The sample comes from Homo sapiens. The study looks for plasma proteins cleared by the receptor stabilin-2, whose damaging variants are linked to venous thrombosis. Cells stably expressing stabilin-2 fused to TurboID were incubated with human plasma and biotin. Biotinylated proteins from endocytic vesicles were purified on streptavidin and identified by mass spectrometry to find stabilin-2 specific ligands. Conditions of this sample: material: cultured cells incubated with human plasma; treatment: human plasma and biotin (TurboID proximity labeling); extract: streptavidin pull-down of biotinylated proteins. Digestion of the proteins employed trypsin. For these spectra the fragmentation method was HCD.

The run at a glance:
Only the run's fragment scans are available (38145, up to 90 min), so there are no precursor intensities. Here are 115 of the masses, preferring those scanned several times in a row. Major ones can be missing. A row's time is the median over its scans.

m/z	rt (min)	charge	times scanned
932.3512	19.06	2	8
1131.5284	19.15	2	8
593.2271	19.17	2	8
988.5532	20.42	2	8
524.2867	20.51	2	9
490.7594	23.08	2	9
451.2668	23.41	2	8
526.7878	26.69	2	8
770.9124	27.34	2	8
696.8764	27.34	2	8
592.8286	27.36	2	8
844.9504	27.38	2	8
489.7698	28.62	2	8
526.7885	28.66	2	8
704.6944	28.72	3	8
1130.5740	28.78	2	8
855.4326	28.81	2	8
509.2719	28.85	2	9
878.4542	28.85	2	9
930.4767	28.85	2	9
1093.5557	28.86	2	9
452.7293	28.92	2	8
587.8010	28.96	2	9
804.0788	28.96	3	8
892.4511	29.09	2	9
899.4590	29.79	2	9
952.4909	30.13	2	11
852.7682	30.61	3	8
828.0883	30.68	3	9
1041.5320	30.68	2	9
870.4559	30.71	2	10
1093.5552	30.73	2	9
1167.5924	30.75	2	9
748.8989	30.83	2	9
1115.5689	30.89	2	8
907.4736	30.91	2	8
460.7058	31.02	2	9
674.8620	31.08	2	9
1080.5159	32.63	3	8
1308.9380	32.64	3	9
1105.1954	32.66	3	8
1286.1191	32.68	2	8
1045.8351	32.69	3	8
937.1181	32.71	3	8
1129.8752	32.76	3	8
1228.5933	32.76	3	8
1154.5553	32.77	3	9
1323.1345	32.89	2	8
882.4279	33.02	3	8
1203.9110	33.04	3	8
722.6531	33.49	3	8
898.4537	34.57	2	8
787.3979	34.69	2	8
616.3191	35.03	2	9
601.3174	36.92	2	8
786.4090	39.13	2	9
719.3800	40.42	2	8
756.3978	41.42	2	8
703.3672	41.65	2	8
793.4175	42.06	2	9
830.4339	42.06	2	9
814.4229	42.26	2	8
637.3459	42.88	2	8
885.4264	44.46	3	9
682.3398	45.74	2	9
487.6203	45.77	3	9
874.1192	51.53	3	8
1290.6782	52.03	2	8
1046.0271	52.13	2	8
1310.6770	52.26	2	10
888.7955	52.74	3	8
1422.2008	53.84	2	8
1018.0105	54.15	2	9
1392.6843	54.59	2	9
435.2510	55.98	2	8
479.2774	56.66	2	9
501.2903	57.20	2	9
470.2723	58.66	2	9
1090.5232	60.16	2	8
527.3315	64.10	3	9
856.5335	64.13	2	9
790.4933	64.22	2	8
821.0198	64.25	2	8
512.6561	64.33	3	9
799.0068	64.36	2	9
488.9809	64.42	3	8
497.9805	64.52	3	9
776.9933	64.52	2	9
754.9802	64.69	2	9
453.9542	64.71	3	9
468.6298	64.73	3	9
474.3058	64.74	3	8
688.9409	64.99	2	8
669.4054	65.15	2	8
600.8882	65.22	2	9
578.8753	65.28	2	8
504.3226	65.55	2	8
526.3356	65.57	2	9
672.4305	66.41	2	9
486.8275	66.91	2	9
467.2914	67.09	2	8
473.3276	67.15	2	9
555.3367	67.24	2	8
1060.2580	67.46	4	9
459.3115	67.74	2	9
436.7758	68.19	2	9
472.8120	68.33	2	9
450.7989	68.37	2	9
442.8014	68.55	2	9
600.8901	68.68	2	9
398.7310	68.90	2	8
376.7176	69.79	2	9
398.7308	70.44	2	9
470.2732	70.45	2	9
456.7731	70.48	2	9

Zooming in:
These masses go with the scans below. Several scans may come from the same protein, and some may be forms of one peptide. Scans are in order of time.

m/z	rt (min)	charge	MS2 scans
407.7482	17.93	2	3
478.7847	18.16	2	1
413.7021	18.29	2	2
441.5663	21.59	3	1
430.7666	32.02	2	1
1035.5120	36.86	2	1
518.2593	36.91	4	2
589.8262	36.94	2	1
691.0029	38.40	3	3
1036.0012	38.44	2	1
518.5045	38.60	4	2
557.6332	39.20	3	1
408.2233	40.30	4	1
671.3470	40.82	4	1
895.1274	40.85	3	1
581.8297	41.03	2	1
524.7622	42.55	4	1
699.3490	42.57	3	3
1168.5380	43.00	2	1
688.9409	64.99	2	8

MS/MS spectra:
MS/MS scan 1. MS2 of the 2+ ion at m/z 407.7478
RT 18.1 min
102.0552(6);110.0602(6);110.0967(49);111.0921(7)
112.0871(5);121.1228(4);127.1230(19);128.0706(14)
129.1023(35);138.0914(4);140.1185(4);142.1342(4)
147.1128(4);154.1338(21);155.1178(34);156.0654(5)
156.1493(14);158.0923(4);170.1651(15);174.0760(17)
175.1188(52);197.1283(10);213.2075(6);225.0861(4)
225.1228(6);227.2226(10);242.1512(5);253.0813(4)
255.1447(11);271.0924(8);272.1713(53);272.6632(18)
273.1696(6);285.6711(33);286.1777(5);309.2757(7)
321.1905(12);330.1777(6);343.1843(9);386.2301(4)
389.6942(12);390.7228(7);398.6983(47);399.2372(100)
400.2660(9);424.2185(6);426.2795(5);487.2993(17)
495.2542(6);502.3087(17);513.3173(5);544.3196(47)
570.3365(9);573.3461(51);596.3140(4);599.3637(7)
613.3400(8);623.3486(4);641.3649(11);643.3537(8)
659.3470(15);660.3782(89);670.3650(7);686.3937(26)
Labelled peaks: 399.2372: prec-17^2; 129.1023: y1-18; 686.3937: y7; 400.2660: y3; 495.2542: b6-17; 112.0871: immonium R-17; 242.1512: y4-18^2; 147.1128: y1
Peptide call: KAGGTPRK
Posterior probability: 0.85
From: Histone H1.2 (H1-2, P16403)

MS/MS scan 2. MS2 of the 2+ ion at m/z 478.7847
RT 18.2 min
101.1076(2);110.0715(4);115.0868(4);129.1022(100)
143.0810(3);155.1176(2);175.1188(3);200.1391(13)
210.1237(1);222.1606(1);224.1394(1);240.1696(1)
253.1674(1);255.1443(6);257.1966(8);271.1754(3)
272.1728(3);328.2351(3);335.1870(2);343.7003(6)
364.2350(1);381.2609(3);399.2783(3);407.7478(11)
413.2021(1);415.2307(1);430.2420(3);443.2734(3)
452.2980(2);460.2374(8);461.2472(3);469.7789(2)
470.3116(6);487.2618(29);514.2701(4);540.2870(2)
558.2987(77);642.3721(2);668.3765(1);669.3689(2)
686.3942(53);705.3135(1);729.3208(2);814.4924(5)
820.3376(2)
Labelled peaks: 558.2987: y6; 686.3942: y7; 487.2618: y5; 200.1391: internal AK; 407.7478: y8^2; 257.1966: internal KK; 343.7003: y7^2; 470.3116: b5; 255.1443: y2-17; 814.4924: y8; 115.0868: a2; 430.2420: y4; 175.1188: y1; 399.2783: b4; 272.1728: y2; 443.2734: y9^2; 271.1754: b3; 381.2609: b4-18; 143.0810: b2; 328.2351: internal AKK; 540.2870: y6-18; 452.2980: b5-18; 669.3689: y7-17; 335.1870: y7-17^2; 101.1076: immonium K; 469.7789: prec-18^2; 668.3765: b8-17; 253.1674: b3-18
Peptide call: AAKKAGGTPR
Posterior probability: 0.99
From: Histone H1.2 (H1-2, P16403)

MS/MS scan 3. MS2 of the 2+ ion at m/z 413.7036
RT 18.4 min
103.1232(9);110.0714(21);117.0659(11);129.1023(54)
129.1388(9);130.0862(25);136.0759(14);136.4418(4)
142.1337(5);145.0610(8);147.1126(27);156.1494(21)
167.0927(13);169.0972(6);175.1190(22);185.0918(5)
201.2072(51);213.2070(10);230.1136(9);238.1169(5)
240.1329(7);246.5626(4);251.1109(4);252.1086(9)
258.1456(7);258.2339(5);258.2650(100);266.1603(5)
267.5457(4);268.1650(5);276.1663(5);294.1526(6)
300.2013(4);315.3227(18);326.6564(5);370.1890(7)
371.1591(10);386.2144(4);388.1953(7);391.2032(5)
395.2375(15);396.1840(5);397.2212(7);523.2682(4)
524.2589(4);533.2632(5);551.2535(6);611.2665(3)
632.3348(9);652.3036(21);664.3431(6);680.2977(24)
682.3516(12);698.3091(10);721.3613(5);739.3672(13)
Labelled peaks: 129.1023: y1-18; 147.1126: y1; 130.0862: y1-17; 680.2977: b6; 652.3036: a6; 136.0759: immonium Y; 739.3672: y6; 682.3516: y5; 117.0659: a2; 145.0610: b2; 388.1953: b4; 258.1456: y2-18; 370.1890: y6^2; 551.2535: b5; 664.3431: y5-18; 721.3613: y6-18
Peptide call: SGSRYEK
Posterior probability: 0.90
From: Serine/arginine-rich splicing factor 10 (SRSF10, O75494)

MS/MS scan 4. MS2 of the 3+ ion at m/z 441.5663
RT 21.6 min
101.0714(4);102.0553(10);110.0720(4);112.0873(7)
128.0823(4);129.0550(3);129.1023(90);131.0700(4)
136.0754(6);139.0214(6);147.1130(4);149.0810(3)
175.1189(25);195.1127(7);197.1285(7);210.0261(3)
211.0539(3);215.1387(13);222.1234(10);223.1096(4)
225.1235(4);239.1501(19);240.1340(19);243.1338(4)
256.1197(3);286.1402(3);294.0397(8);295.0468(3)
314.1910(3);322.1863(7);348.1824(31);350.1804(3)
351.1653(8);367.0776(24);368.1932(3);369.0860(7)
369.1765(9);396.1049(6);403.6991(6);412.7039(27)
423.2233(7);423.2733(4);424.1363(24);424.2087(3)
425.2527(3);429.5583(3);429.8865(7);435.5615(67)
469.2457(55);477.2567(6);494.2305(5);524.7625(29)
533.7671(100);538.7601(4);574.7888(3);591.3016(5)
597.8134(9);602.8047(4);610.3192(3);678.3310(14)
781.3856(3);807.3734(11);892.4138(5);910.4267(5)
Labelled peaks: 533.7671: y8^2; 435.5615: prec-18^3; 469.2457: y7^2; 348.1824: y5^2; 524.7625: y8-18^2; 412.7039: y6^2; 175.1189: y1; 239.1501: b2-18; 240.1340: b2-17; 678.3310: y5-17; 215.1387: internal EL-28; 807.3734: y6-17; 102.0553: immonium E; 597.8134: y9^2; 369.1765: b3-17; 112.0873: immonium R-17; 477.2567: y3-17; 136.0754: immonium Y; 403.6991: y6-18^2; 591.3016: y4-17; 243.1338: internal EL; 225.1235: internal EL-18; 101.0714: a1; 314.1910: y2-17; 610.3192: b5-18; 368.1932: b3-18; 574.7888: b9^2
Peptide call: QKELESNYRR
Posterior probability: 0.99
From: Protein OS-9 (OS9, Q13438)

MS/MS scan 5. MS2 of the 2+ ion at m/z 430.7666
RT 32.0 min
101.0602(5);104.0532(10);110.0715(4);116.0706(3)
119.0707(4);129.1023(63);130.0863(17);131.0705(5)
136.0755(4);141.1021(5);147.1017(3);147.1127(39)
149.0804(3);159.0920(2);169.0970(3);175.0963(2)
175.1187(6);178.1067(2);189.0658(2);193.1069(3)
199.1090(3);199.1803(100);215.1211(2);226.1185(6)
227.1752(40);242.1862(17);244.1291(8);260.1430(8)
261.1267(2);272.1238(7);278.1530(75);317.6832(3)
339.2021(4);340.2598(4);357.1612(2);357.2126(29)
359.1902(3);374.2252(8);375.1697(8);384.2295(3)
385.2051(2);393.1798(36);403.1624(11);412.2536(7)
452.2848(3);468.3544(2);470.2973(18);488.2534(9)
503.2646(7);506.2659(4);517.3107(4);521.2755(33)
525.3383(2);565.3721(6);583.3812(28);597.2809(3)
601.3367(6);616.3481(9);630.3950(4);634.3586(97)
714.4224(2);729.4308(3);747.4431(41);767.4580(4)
Labelled peaks: 199.1803: a2; 634.3586: y5; 278.1530: y2; 129.1023: y1-18; 747.4431: y6; 227.1752: b2; 147.1127: y1; 393.1798: y3; 521.2755: y4; 357.2126: internal LKD; 583.3812: b5; 470.2973: internal LLKD; 130.0863: y1-17; 242.1862: internal LK; 104.0532: immonium M; 488.2534: internal LKDM; 616.3481: y5-18; 244.1291: internal KD; 374.2252: y6^2; 260.1430: y2-18; 375.1697: y3-18; 503.2646: y4-18; 565.3721: b5-18; 340.2598: b3; 729.4308: y6-18; 317.6832: y5^2; 468.3544: b4; 261.1267: y2-17; 714.4224: b6
Peptide call: LLLKDMK
Posterior probability: 0.99
From: Signal peptidase complex subunit 3 (SPCS3, P61009)

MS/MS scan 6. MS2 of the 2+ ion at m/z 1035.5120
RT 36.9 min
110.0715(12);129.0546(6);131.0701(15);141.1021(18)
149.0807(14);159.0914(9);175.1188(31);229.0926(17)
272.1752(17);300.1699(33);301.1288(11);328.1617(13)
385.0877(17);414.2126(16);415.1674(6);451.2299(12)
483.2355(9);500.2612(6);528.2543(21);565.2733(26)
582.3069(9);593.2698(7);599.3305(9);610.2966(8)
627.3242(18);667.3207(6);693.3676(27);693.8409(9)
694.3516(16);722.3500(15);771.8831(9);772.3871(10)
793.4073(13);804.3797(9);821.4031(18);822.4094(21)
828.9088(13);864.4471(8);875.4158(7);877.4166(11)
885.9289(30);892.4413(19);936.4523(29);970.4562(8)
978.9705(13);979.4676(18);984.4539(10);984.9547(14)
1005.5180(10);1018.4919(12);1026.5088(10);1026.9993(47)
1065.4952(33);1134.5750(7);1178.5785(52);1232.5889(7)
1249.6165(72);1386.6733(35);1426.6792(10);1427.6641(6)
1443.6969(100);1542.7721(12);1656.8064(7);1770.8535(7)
Labelled peaks: 1443.6969: y12; 1249.6165: y10; 1178.5785: y9; 1026.9993: prec-17^2; 1386.6733: y11; 300.1699: b2; 1065.4952: y8; 175.1188: y1; 885.9289: y15^2; 936.4523: y7; 693.3676: y5; 565.2733: y4; 528.2543: b4; 822.4094: y6; 892.4413: b8; 821.4031: b7; 627.3242: b5; 979.4676: y16^2 M+1; 229.0926: internal NN; 272.1752: a2; 414.2126: b3; 722.3500: y12^2; 793.4073: a7; 978.9705: y16^2; 828.9088: y14^2; 328.1617: internal NNV; 1542.7721: y13; 451.2299: y3; 110.0715: immonium H; 877.4166: y15-17^2; 301.1288: internal WN; 1005.5180: b9; 1026.5088: prec-18^2; 772.3871: y13^2 M+1; 1426.6792: y12-17; 693.8409: y11^2; 804.3797: b7-17; 599.3305: a5; 159.0914: immonium W; 771.8831: y13^2; 864.4471: a8; 610.2966: b5-17; 970.4562: y16-17^2; 1770.8535: y15; 1656.8064: y14; 1232.5889: y10-17; 1134.5750: b10; 875.4158: b8-17; 667.3207: b6-17; 500.2612: a4
Peptide call: LWNNVGHALENEKNFER
Posterior probability: 0.99
From: Protein O-mannosyl-transferase TMTC3 (TMTC3, Q6ZXV5)

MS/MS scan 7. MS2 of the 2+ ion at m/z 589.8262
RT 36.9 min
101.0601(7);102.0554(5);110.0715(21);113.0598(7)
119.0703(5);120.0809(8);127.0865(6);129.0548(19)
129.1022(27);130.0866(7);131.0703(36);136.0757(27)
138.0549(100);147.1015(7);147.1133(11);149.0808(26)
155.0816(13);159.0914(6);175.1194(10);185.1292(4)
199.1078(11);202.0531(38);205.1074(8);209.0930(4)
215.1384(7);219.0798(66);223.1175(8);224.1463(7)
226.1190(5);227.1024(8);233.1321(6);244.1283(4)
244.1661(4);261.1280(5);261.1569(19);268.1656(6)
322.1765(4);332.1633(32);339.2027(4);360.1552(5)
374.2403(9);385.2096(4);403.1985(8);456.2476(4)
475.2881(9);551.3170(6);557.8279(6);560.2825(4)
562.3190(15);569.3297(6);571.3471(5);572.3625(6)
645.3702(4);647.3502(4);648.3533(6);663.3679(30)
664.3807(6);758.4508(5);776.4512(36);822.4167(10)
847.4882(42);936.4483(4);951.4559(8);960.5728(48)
Labelled peaks: 219.0798: b2; 960.5728: y9; 847.4882: y8; 776.4512: y7; 332.1633: b3; 663.3679: y6; 129.1022: y1-18; 261.1569: y2; 562.3190: y5; 155.0816: b2-64; 147.1133: y1; 475.2881: y4; 374.2403: y3; 403.1985: b4; 130.0866: y1-17; 557.8279: prec-64^2; 268.1656: b3-64; 244.1283: y2-17; 339.2027: b4-64
Peptide call: AM(ox)LALTSTLNK
Posterior probability: 0.99
From: Protein OS-9 (OS9, Q13438)

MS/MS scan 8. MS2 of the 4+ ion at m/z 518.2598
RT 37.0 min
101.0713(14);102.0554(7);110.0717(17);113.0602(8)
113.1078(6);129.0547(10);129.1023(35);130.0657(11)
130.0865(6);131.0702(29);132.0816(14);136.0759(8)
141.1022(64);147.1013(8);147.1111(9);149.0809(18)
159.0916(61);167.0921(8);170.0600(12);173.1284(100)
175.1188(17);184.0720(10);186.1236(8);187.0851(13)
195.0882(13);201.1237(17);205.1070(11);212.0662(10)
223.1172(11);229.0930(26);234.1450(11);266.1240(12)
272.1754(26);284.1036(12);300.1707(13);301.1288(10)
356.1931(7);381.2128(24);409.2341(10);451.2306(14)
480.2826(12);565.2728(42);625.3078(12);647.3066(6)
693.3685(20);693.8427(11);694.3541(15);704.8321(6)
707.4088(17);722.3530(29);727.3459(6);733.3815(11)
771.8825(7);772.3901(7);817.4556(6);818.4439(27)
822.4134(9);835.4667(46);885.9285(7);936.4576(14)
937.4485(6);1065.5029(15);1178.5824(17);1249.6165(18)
Same neutral mass as scan 6, at another charge and at about the same time. The peaks in common include scan 6's y7, y8, y9, y10, y11^2, y12^2, y13^2 and y15^2.
Labelled peaks: 159.0916: immonium W; 565.2728: y4; 722.3530: y12^2; 272.1754: a2; 693.3685: y5; 1249.6165: y10; 1178.5824: y9; 175.1188: y1; 110.0717: immonium H; 1065.5029: y8; 936.4576: y7; 451.2306: y3; 300.1707: b2; 625.3078: y10^2; 266.1240: internal GHA; 693.8427: y11^2; 822.4134: y6; 102.0554: immonium E; 772.3901: y13^2 M+1; 885.9285: y15^2; 771.8825: y13^2
Peptide call: LWNNVGHALENEKNFER
Posterior probability: 0.99
From: Protein O-mannosyl-transferase TMTC3 (TMTC3, Q6ZXV5)

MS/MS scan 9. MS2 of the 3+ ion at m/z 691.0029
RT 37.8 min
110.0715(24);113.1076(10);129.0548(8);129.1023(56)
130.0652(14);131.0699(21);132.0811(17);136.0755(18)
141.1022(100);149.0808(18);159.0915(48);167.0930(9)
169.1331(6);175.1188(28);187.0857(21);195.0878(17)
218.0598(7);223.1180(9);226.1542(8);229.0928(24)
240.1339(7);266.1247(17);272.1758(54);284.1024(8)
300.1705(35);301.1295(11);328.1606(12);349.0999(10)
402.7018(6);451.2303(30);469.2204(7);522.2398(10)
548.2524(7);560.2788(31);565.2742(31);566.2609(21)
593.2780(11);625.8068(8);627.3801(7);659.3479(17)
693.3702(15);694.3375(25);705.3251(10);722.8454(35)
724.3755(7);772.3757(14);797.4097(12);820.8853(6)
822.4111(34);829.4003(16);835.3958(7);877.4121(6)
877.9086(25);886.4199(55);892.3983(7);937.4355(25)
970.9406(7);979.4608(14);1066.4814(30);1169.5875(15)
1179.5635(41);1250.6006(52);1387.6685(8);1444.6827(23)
Against scan 8, the neutral mass is about 0.98 Da heavier. The peaks in common include that scan's b2, y1, y3, y4, y5 and y6. Shifted by that mass, divided by the ion's charge: that scan's y7 to 937.4355, y8 to 1066.4814, y9 to 1179.5635, y10 to 1250.6006, y10^2 to 625.8068.
Labelled peaks: 886.4199: y15^2; 272.1758: a2; 1250.6006: y10; 159.0915: immonium W; 1179.5635: y9; 300.1705: b2; 722.8454: y12^2; 822.4111: y6; 565.2742: y4; 1066.4814: y8; 451.2303: y3; 175.1188: y1; 937.4355: y7; 877.9086: y15-17^2; 694.3375: y11^2; 229.0928: internal NN; 110.0715: immonium H; 1444.6827: y12; 266.1247: internal GHA; 195.0878: internal GH; 829.4003: y14^2; 693.3702: y5; 979.4608: y16^2; 772.3757: y13^2; 328.1606: internal NNV; 301.1295: internal WN; 167.0930: internal GH-28; 625.8068: y10^2; 1387.6685: y11; 548.2524: y4-17; 469.2204: y7^2; 970.9406: y16-17^2; 820.8853: y14-17^2; 877.4121: y15-18^2; 402.7018: y6-18^2
Peptide call: LWNNVGHALEN(deam)EKNFER
Posterior probability: 0.99
From: Protein O-mannosyl-transferase TMTC3 (TMTC3, Q6ZXV5)

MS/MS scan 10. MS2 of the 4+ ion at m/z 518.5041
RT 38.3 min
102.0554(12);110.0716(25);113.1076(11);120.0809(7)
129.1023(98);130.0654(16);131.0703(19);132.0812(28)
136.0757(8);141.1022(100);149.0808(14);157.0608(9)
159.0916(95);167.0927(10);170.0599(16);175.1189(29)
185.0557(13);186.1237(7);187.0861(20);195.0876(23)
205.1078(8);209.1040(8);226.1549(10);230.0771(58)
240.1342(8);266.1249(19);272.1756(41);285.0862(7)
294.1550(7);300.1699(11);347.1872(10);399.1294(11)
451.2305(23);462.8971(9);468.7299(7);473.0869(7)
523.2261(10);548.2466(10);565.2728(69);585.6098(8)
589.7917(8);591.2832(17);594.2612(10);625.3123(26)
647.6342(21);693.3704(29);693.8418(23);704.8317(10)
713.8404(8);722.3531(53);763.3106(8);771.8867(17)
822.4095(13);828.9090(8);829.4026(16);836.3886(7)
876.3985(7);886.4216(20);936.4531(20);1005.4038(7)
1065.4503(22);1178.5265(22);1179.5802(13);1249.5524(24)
The same neutral mass as scan 9, in a different charge state. A modification may sit on another residue here, which would move the fragments between the two sites. Shared peaks include that scan's b2, y1, y3, y4, y5, y6 and y15^2.
Labelled peaks: 159.0916: immonium W; 565.2728: y4; 230.0771: internal N(deam)N; 722.3531: y12^2; 272.1756: a2; 175.1189: y1; 693.3704: y5; 110.0716: immonium H; 693.8418: y11^2; 451.2305: y3; 195.0876: internal GH; 936.4531: y7; 886.4216: y15^2; 266.1249: internal GHA; 591.2832: y15^3; 771.8867: y13^2; 822.4095: y6; 102.0554: immonium E; 300.1699: b2; 167.0927: internal GH-28; 347.1872: y5^2; 548.2466: y4-17; 462.8971: y11^3; 589.7917: y9^2; 828.9090: y14^2; 713.8404: y12-17^2; 209.1040: internal HA; 294.1550: internal VGH; 468.7299: y7^2; 876.3985: b8-17; 120.0809: immonium F
Peptide call: LWN(deam)NVGHALENEKNFER
Posterior probability: 0.55
Close rivals: LWNN(deam)VGHALENEKNFER [0.40]
These differ only in where the modification sits.
From: Protein O-mannosyl-transferase TMTC3 (TMTC3, Q6ZXV5)

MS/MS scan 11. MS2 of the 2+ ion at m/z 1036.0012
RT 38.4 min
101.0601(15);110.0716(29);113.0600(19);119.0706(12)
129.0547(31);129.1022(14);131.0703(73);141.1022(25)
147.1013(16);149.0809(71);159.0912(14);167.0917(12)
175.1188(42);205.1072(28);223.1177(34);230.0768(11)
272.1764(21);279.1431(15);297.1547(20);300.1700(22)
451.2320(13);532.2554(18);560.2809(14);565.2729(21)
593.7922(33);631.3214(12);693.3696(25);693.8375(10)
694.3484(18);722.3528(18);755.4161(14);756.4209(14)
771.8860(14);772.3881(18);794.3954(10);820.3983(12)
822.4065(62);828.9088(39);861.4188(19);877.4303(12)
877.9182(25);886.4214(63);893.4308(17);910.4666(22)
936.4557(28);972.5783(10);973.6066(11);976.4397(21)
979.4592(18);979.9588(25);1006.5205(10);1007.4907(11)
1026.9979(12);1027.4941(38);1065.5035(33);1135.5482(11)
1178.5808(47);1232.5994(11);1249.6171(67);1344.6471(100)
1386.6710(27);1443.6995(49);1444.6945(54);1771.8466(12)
Same neutral mass as scan 9, in a different charge state. A modification may sit on another residue here, which would move the fragments between the two sites. Shared peaks include that scan's b2, y1, y3, y4, y5, y6, y15^2 and y16^2.
Labelled peaks: 1249.6171: b11; 886.4214: y15^2; 822.4065: y6; 1444.6945: y12 M+1; 1443.6995: y12; 1178.5808: y9; 175.1188: y1; 828.9088: y14^2; 1027.4941: prec-17^2; 1065.5035: y8; 110.0716: immonium H; 936.4557: y7; 1386.6710: y11; 877.9182: y15-17^2; 693.3696: y5; 979.9588: y16^2 M+1; 300.1700: b2; 272.1764: a2; 565.2729: y4; 772.3881: y13^2 M+1; 979.4592: y16^2; 722.3528: y12^2; 893.4308: b8; 771.8860: y13^2; 159.0912: immonium W; 451.2320: y3; 820.3983: y14-17^2; 1026.9979: prec-18^2; 877.4303: y15-18^2; 1771.8466: y15; 1232.5994: y10-17; 230.0768: internal N(deam)N; 1135.5482: b10; 1006.5205: b9; 693.8375: y11^2
Peptide call: LWN(deam)NVGHALENEKNFER
Posterior probability: 0.98
From: Protein O-mannosyl-transferase TMTC3 (TMTC3, Q6ZXV5)

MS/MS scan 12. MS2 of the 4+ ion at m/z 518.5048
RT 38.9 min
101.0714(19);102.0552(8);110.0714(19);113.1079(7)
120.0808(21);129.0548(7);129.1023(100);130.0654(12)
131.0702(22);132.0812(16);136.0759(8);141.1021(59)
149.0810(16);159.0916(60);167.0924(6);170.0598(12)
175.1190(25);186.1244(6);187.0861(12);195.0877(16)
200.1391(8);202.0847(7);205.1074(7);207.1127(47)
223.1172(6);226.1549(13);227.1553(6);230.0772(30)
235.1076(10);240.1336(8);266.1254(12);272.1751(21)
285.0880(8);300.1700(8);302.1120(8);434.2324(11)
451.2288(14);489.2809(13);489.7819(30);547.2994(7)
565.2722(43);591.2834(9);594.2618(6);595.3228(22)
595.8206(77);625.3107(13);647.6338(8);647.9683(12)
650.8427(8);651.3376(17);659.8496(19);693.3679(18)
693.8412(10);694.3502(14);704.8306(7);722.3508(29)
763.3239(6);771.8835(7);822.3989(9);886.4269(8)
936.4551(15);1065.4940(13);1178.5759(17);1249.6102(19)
Same neutral mass as scan 11, at another charge and at about the same time. Recurring here: scan 11's y5, y7, y8, y9, y11^2, y12^2, y13^2 and y15^2.
Labelled peaks: 159.0916: immonium W; 565.2722: y4; 722.3508: y12^2; 175.1190: y1; 272.1751: a2; 120.0808: immonium F; 1249.6102: b11; 110.0714: immonium H; 693.3679: y5; 1178.5759: y9; 936.4551: y7; 451.2288: y3; 1065.4940: y8; 266.1254: internal GHA; 693.8412: y11^2; 822.3989: b7; 591.2834: y15^3; 102.0552: immonium E; 300.1700: b2; 886.4269: y15^2; 771.8835: y13^2
Peptide call: LWN(deam)NVGHALENEKNFER
Posterior probability: 0.55
Close rivals: LWNN(deam)VGHALENEKNFER [0.40]
These differ only in where the modification sits.
From: Protein O-mannosyl-transferase TMTC3 (TMTC3, Q6ZXV5)

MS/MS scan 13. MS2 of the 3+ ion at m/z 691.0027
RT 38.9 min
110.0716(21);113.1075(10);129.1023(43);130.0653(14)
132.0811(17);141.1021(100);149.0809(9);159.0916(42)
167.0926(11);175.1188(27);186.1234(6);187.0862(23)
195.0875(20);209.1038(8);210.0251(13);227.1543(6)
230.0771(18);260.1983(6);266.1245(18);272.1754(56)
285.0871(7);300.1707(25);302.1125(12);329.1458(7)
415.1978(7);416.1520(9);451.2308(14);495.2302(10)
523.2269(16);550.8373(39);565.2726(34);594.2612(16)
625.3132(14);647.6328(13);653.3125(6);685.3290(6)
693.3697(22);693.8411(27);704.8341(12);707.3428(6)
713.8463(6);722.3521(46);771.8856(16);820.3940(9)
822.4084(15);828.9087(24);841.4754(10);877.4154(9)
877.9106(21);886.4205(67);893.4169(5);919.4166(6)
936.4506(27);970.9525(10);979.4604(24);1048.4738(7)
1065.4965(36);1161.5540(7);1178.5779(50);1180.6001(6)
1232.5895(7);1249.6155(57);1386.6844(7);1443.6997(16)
Same precursor as scan 9. A modification may sit on another residue here, which would move the fragments between the two sites. Recurring here: scan 9's b2, y1, y3, y4, y5, y6, y15^2 and y16^2.
Labelled peaks: 886.4205: y15^2; 272.1754: a2; 1178.5779: y9; 722.3521: y12^2; 159.0916: immonium W; 1065.4965: y8; 565.2726: y4; 936.4506: y7; 175.1188: y1; 693.8411: y11^2; 300.1707: b2; 828.9087: y14^2; 979.4604: y16^2; 693.3697: y5; 877.9106: y15-17^2; 110.0716: immonium H; 195.0875: internal GH; 230.0771: internal N(deam)N; 266.1245: internal GHA; 1443.6997: y12; 771.8856: y13^2; 822.4084: y6; 451.2308: y3; 302.1125: internal WN(deam); 167.0926: internal GH-28; 970.9525: y16-17^2; 820.3940: y14-17^2; 877.4154: y15-18^2; 209.1038: internal HA; 1048.4738: y8-17; 1386.6844: y11; 415.1978: b3; 1161.5540: y9-17; 329.1458: internal N(deam)NV; 685.3290: b6; 653.3125: y16^3
Peptide call: LWN(deam)NVGHALENEKNFER
Posterior probability: 0.99
From: Protein O-mannosyl-transferase TMTC3 (TMTC3, Q6ZXV5)

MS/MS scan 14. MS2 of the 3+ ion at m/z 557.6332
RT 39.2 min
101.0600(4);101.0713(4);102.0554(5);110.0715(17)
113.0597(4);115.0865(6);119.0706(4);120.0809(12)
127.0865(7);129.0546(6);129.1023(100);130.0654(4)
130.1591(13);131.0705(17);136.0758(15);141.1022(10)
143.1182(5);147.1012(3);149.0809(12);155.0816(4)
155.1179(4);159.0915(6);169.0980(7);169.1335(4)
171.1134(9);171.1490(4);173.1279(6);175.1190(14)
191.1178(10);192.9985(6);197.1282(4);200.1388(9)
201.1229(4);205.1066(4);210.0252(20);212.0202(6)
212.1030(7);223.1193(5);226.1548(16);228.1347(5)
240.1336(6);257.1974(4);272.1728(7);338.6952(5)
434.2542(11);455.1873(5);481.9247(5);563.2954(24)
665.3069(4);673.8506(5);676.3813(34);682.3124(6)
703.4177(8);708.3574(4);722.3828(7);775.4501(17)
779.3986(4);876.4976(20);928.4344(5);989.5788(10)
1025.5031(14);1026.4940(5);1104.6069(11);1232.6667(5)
Labelled peaks: 676.3813: y5; 563.2954: y4; 876.4976: y7; 775.4501: y6; 175.1190: y1; 434.2542: y3; 1104.6069: y9; 989.5788: y8; 171.1134: b2; 200.1388: a3; 212.1030: internal GGP; 722.3828: y12^2; 682.3124: b7; 228.1347: b3; 673.8506: y11^2; 481.9247: y12^3; 1232.6667: y10; 455.1873: internal PNQD; 102.0554: immonium E; 143.1182: a2; 338.6952: y5^2; 779.3986: y14^2; 101.0713: immonium Q
Peptide call: LGGPNQDLTVLEMKR
Posterior probability: 0.99
From: Protein OS-9 (OS9, Q13438)

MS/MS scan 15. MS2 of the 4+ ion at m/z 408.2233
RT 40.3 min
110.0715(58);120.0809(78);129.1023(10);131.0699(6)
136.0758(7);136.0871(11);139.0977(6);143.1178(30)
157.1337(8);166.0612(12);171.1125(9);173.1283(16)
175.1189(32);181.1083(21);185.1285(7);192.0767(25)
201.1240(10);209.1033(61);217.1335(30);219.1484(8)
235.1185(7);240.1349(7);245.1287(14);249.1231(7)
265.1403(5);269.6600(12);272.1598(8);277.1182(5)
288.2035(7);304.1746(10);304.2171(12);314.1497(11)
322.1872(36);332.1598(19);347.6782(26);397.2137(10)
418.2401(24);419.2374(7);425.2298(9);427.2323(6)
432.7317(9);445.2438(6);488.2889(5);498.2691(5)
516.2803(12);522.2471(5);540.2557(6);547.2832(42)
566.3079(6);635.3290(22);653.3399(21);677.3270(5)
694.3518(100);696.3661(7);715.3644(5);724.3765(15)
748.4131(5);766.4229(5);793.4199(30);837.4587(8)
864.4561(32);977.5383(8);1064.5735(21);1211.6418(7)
Labelled peaks: 120.0809: immonium F; 322.1872: y2; 175.1189: y1; 635.3290: b6-18; 653.3399: b6; 304.1746: y2-18; 425.2298: y7^2; 977.5383: y8; 540.2557: b5; 522.2471: b5-18
Peptide call: EPLEALKLADLDFR
Posterior probability: 0.30
From: Isoform 2 of CX3C chemokine receptor 1 (CX3CR1, P49238-2), if the peptide is right

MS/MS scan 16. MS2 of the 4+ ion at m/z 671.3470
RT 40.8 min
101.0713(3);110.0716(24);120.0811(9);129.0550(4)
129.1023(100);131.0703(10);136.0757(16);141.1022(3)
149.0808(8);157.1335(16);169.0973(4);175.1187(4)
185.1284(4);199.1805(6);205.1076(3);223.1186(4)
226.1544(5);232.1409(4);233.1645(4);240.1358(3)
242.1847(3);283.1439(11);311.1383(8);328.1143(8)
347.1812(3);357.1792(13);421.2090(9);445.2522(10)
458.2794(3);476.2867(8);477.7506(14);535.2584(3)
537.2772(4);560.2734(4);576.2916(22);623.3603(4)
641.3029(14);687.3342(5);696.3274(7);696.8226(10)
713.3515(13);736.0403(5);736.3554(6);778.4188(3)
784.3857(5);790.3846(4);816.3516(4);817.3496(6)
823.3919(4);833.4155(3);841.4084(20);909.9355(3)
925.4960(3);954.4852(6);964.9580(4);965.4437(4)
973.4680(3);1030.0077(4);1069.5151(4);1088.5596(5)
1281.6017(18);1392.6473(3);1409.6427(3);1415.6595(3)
Labelled peaks: 110.0716: immonium H; 576.2916: y5; 841.4084: y8; 1281.6017: y12; 136.0757: immonium Y; 157.1335: a2; 477.7506: y9^2; 641.3029: y12^2; 357.1792: y6^2; 713.3515: y6; 283.1439: internal YF-28; 445.2522: y4; 696.8226: y13-17^2; 120.0811: immonium F; 421.2090: y8^2; 311.1383: internal YF; 328.1143: internal PDD; 476.2867: b4; 696.3274: y6-17; 954.4852: y9; 784.3857: y7; 736.0403: y20^3; 175.1187: y1; 790.3846: y21^3; 823.3919: y15^2; 964.9580: y18-17^2; 1069.5151: y10; 232.1409: y2; 185.1284: b2; 1030.0077: y19^2; 623.3603: b5; 242.1847: internal LK; 1392.6473: y13-17; 535.2584: y10^2; 458.2794: b4-18; 101.0713: immonium Q; 973.4680: y18^2; 1409.6427: y13
Peptide call: ALKYFLQATHVQPDDIGAHMNVGR at M+1
Posterior probability: 0.99
From: Protein O-mannosyl-transferase TMTC3 (TMTC3, Q6ZXV5)

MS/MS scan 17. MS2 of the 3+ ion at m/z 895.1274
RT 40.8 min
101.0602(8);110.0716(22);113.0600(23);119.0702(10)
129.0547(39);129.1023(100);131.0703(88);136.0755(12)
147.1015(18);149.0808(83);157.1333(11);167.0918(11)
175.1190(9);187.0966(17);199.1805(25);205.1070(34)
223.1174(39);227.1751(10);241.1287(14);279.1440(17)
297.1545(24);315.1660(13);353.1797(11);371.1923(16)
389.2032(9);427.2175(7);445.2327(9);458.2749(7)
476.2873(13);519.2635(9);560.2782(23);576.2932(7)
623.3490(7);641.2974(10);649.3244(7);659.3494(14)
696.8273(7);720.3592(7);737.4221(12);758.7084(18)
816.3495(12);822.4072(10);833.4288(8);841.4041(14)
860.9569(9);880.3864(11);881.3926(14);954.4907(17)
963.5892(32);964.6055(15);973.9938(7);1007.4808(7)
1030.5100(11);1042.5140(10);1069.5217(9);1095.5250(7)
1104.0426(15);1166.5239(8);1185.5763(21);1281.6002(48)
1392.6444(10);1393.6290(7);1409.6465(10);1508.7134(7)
Labelled peaks: 1281.6002: y12; 110.0716: immonium H; 1185.5763: y21^2; 954.4907: y9; 1104.0426: y20^2; 841.4041: y8; 476.2873: b4; 136.0755: immonium Y; 157.1333: a2; 1030.5100: y19^2; 641.2974: y12^2; 1392.6444: y13-17; 1409.6465: y13; 1069.5217: y10; 175.1190: y1; 1166.5239: y11-18; 1508.7134: y14; 576.2932: y5; 458.2749: b4-18; 1095.5250: y20-17^2; 696.8273: y13-17^2; 623.3490: b5
Peptide call: ALKYFLQ(deam)ATHVQPDDIGAHMNVGR at M+1
Posterior probability: 0.50
Close rivals: ALKYFLQATHVQPDDIGAHMNVGR at M+2 [0.35]
Deamidation and a 13C precursor both add about 1 Da.
From: Protein O-mannosyl-transferase TMTC3 (TMTC3, Q6ZXV5)

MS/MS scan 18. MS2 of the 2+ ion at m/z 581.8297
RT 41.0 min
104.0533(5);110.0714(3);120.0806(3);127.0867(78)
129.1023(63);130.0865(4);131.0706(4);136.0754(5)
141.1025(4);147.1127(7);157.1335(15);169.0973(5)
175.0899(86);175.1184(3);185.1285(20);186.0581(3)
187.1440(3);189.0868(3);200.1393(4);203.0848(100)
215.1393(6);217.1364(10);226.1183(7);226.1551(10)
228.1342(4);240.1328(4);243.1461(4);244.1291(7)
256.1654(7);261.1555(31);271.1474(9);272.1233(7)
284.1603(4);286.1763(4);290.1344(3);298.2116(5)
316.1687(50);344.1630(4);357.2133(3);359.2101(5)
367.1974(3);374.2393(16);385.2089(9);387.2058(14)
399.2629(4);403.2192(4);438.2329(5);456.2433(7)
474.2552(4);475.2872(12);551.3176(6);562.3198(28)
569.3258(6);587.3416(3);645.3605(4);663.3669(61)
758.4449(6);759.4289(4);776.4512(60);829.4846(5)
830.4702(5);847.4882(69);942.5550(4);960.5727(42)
Relative to scan 7, the neutral mass is about 15.99 Da lighter. The peaks in common include scan 7's y2, y3, y4, y5, y6, y7, y8 and y9. Shifted by that mass: scan 7's b2 to 203.0848, b3 to 316.1687, b4 to 387.2058.
Labelled peaks: 203.0848: b2; 175.0899: a2; 847.4882: y8; 129.1023: y1-18; 663.3669: y6; 776.4512: y7; 316.1687: b3; 960.5727: y9; 261.1555: y2; 562.3198: y5; 185.1285: internal LA; 374.2393: y3; 157.1335: internal LA-28; 387.2058: b4; 475.2872: y4; 244.1291: y2-17; 147.1127: y1; 272.1233: internal TST-18; 215.1393: internal LT; 758.4449: y7-18; 359.2101: a4; 829.4846: y8-18; 298.2116: internal LAL; 104.0533: immonium M; 942.5550: y9-18; 130.0865: y1-17; 286.1763: internal ALT; 200.1393: internal LN-28; 243.1461: y2-18; 645.3605: y6-18; 403.2192: internal LTST; 399.2629: internal LALT; 759.4289: y7-17; 228.1342: internal LN; 189.0868: internal TS; 357.2133: y3-17; 187.1440: internal LT-28; 290.1344: internal TST
Peptide call: AMLALTSTLNK
Posterior probability: 0.99
From: Protein OS-9 (OS9, Q13438)

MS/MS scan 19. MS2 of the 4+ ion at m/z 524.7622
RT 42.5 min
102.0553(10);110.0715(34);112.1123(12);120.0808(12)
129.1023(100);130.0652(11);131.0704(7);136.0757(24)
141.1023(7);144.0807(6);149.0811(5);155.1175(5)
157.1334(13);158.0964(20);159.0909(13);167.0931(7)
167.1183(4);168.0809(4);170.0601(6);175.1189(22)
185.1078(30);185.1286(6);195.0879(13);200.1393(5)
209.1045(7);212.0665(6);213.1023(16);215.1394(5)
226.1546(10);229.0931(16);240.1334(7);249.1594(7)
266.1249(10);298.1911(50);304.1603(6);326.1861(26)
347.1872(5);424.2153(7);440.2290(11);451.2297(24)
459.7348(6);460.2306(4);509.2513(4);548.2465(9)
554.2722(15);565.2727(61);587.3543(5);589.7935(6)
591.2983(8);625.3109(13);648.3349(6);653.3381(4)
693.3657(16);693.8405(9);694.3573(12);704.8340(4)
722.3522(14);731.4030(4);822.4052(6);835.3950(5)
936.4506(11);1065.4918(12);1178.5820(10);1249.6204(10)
Relative to scan 8, the neutral mass is about 26.01 Da heavier. Recurring here: that scan's y6, y7, y8, y9, y10, y10^2, y11^2 and y12^2. Shifted by that mass: that scan's b2 to 326.1861.
Labelled peaks: 565.2727: y4; 298.1911: a2; 110.0715: immonium H; 326.1861: b2; 451.2297: y3; 175.1189: y1; 693.3657: y5; 229.0931: internal NN; 554.2722: b4; 722.3522: y12^2; 159.0909: immonium W; 625.3109: y10^2; 195.0879: internal GH; 157.1334: internal AL-28; 112.1123: a1; 120.0808: immonium F; 1065.4918: y8; 440.2290: b3; 936.4506: y7; 102.0553: immonium E; 1249.6204: y10; 266.1249: internal GHA; 1178.5820: y9; 548.2465: y4-17; 693.8405: y11^2; 167.0931: internal GH-28; 209.1045: internal HA; 424.2153: b7^2; 822.4052: y6; 185.1286: internal AL; 459.7348: b8^2; 589.7935: y9^2; 304.1603: y2; 347.1872: y5^2; 653.3381: b5
Peptide call: (+26)-LWNNVGHALENEKNFER
Posterior probability: 0.85
From: Protein O-mannosyl-transferase TMTC3 (TMTC3, Q6ZXV5)

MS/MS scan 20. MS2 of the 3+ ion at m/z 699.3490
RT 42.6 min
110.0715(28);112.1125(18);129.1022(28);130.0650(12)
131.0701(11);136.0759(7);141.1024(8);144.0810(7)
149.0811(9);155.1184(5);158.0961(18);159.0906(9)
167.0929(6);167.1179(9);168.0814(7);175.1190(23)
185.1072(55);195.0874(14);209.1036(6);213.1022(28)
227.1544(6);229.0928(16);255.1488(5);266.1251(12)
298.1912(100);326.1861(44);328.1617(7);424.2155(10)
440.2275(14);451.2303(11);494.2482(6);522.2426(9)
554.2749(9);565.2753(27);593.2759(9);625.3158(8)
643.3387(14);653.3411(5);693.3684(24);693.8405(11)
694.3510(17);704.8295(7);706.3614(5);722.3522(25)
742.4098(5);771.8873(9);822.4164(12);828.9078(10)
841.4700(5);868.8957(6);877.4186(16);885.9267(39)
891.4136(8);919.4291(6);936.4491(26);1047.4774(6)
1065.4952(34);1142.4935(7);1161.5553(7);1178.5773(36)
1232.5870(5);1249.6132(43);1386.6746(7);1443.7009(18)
The same neutral mass as scan 19, in a different charge state and at about the same time. The peaks in common include that scan's y6, y7, y8, y9, y10, y10^2, y11^2 and y12^2.
Labelled peaks: 298.1912: a2; 326.1861: b2; 1249.6132: y10; 885.9267: y15^2; 1178.5773: y9; 1065.4952: y8; 110.0715: immonium H; 565.2753: y4; 936.4491: y7; 722.3522: y12^2; 693.3684: y5; 175.1190: y1; 112.1125: a1; 1443.7009: y12; 877.4186: y15-17^2; 229.0928: internal NN; 440.2275: b3; 195.0874: internal GH; 266.1251: internal GHA; 822.4164: y6; 693.8405: y11^2; 451.2303: y3; 828.9078: y14^2; 424.2155: b7^2; 554.2749: b4; 771.8873: y13^2; 159.0906: immonium W; 625.3158: y10^2; 328.1617: internal NNV; 1161.5553: y9-17; 1386.6746: y11; 209.1036: internal HA; 919.4291: y7-17; 167.0929: internal GH-28; 1047.4774: y8-18; 1232.5870: y10-17; 653.3411: b5
Peptide call: (+26)-LWNNVGHALENEKNFER
Posterior probability: 0.85
From: Protein O-mannosyl-transferase TMTC3 (TMTC3, Q6ZXV5)

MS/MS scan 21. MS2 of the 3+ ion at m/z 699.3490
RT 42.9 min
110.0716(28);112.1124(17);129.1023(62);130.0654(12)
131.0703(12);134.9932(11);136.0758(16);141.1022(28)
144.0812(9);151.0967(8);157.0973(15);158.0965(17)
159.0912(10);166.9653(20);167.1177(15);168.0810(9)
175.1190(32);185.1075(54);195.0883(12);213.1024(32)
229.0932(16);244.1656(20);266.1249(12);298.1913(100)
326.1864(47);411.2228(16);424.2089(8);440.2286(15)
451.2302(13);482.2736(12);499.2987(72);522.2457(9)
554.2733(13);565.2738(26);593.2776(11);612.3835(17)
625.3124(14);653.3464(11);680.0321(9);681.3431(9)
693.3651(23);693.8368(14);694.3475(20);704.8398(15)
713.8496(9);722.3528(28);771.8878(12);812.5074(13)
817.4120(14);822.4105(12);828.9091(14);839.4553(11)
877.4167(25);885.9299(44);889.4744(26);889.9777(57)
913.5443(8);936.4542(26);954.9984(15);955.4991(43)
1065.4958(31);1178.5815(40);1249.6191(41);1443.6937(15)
The same precursor as scan 20 and at about the same time. The peaks in common include that scan's y10, y10^2, y11^2, y12, y12^2, y13^2, y14^2 and y15^2.
Labelled peaks: 298.1913: a2; 129.1023: internal VG-28; 326.1864: b2; 885.9299: y15^2; 1249.6191: y10; 1178.5815: y9; 175.1190: y1; 1065.4958: y8; 110.0716: immonium H; 722.3528: y12^2; 936.4542: y7; 565.2738: y4; 877.4167: y15-17^2; 693.3651: y5; 112.1124: a1; 229.0932: internal NN; 440.2286: b3; 1443.6937: y12; 157.0973: internal VG; 693.8368: y11^2; 828.9091: y14^2; 625.3124: y10^2; 451.2302: y3; 554.2733: b4; 266.1249: internal GHA; 771.8878: y13^2; 822.4105: y6; 195.0883: internal GH; 653.3464: b5; 159.0912: immonium W
Peptide call: (+26)-LWNNVGHALENEKNFER
Posterior probability: 0.85
From: Protein O-mannosyl-transferase TMTC3 (TMTC3, Q6ZXV5)

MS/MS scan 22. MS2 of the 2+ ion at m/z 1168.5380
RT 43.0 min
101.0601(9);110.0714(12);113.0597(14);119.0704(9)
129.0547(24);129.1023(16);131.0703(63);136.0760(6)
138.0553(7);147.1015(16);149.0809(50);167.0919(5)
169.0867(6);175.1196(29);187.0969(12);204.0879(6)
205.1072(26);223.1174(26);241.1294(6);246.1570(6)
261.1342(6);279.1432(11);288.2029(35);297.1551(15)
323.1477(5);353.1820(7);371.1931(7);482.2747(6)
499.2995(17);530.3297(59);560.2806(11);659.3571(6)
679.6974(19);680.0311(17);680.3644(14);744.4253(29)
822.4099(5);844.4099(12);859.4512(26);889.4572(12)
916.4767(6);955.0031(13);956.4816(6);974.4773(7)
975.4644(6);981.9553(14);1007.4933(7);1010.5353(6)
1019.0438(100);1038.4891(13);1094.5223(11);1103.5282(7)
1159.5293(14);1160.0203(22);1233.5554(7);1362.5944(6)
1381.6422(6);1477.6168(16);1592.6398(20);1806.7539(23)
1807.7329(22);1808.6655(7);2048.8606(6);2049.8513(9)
Labelled peaks: 530.3297: y4; 288.2029: y2; 175.1196: y1; 744.4253: y6; 859.4512: y7; 1806.7539: b16; 1160.0203: prec-17^2; 1592.6398: b14; 1477.6168: b13; 1159.5293: prec-18^2; 1038.4891: y18^2; 844.4099: y14^2; 2049.8513: b18 M+1; 974.4773: y8; 1233.5554: b11; 1103.5282: y9; 1362.5944: b12; 2048.8606: b18; 975.4644: b9; 956.4816: y8-18
Peptide call: METASELGREEEDDVDLELR
Posterior probability: 0.90
From: Pre-mRNA-splicing factor SYF1 (XAB2, Q9HCS7)

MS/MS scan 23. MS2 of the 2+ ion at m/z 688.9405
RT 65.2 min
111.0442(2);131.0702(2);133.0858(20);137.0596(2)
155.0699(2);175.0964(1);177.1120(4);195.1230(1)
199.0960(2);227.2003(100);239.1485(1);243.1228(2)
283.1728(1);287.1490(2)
Labelled peaks: nothing assigned
Peptide call: unknown

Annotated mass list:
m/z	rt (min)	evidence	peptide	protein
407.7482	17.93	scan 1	KAGGTPRK	H1-2
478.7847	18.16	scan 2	AAKKAGGTPR	H1-2
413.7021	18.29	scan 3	SGSRYEK	SRSF10
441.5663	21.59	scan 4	QKELESNYRR	OS9
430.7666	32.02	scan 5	LLLKDMK	SPCS3
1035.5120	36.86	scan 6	LWNNVGHALENEKNFER	TMTC3
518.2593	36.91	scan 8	LWNNVGHALENEKNFER	TMTC3
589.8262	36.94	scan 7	AM(ox)LALTSTLNK	OS9
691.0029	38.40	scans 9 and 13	LWNNVGHALEN(deam)EKNFER	TMTC3
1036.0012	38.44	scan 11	LWN(deam)NVGHALENEKNFER	TMTC3
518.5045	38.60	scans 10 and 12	LWN(deam)NVGHALENEKNFER (site uncertain)	TMTC3
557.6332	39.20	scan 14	LGGPNQDLTVLEMKR	OS9
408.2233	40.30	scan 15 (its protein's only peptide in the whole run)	EPLEALKLADLDFR (only a guess)	CX3CR1, if the peptide is right (rests on one peptide)
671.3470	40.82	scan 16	ALKYFLQATHVQPDDIGAHMNVGR at M+1	TMTC3
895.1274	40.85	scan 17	ALKYFLQ(deam)ATHVQPDDIGAHMNVGR at M+1 (uncertain)	TMTC3
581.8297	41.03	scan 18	AMLALTSTLNK	OS9
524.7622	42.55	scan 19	(+26)-LWNNVGHALENEKNFER	TMTC3
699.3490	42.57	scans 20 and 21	(+26)-LWNNVGHALENEKNFER	TMTC3
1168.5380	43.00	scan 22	METASELGREEEDDVDLELR	XAB2
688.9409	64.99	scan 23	not assigned	-

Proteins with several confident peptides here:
- Scans 1 and 2: 2 peptides of Histone H1.2 (H1-2, P16403). These scans cover residues 24-34 of its 213 residues.
- Scans 4, 7, 14 and 18: 3 peptides of Protein OS-9 (OS9, Q13438). These scans cover residues 489-499, 550-564 and 640-649 of its 667 residues.
- Scans 6, 8, 9, 10, 11, 12, 13, 16, 17, 19, 20 and 21: 2 peptides of Protein O-mannosyl-transferase TMTC3 (TMTC3, Q6ZXV5). These scans cover residues 448-488 of its 915 residues.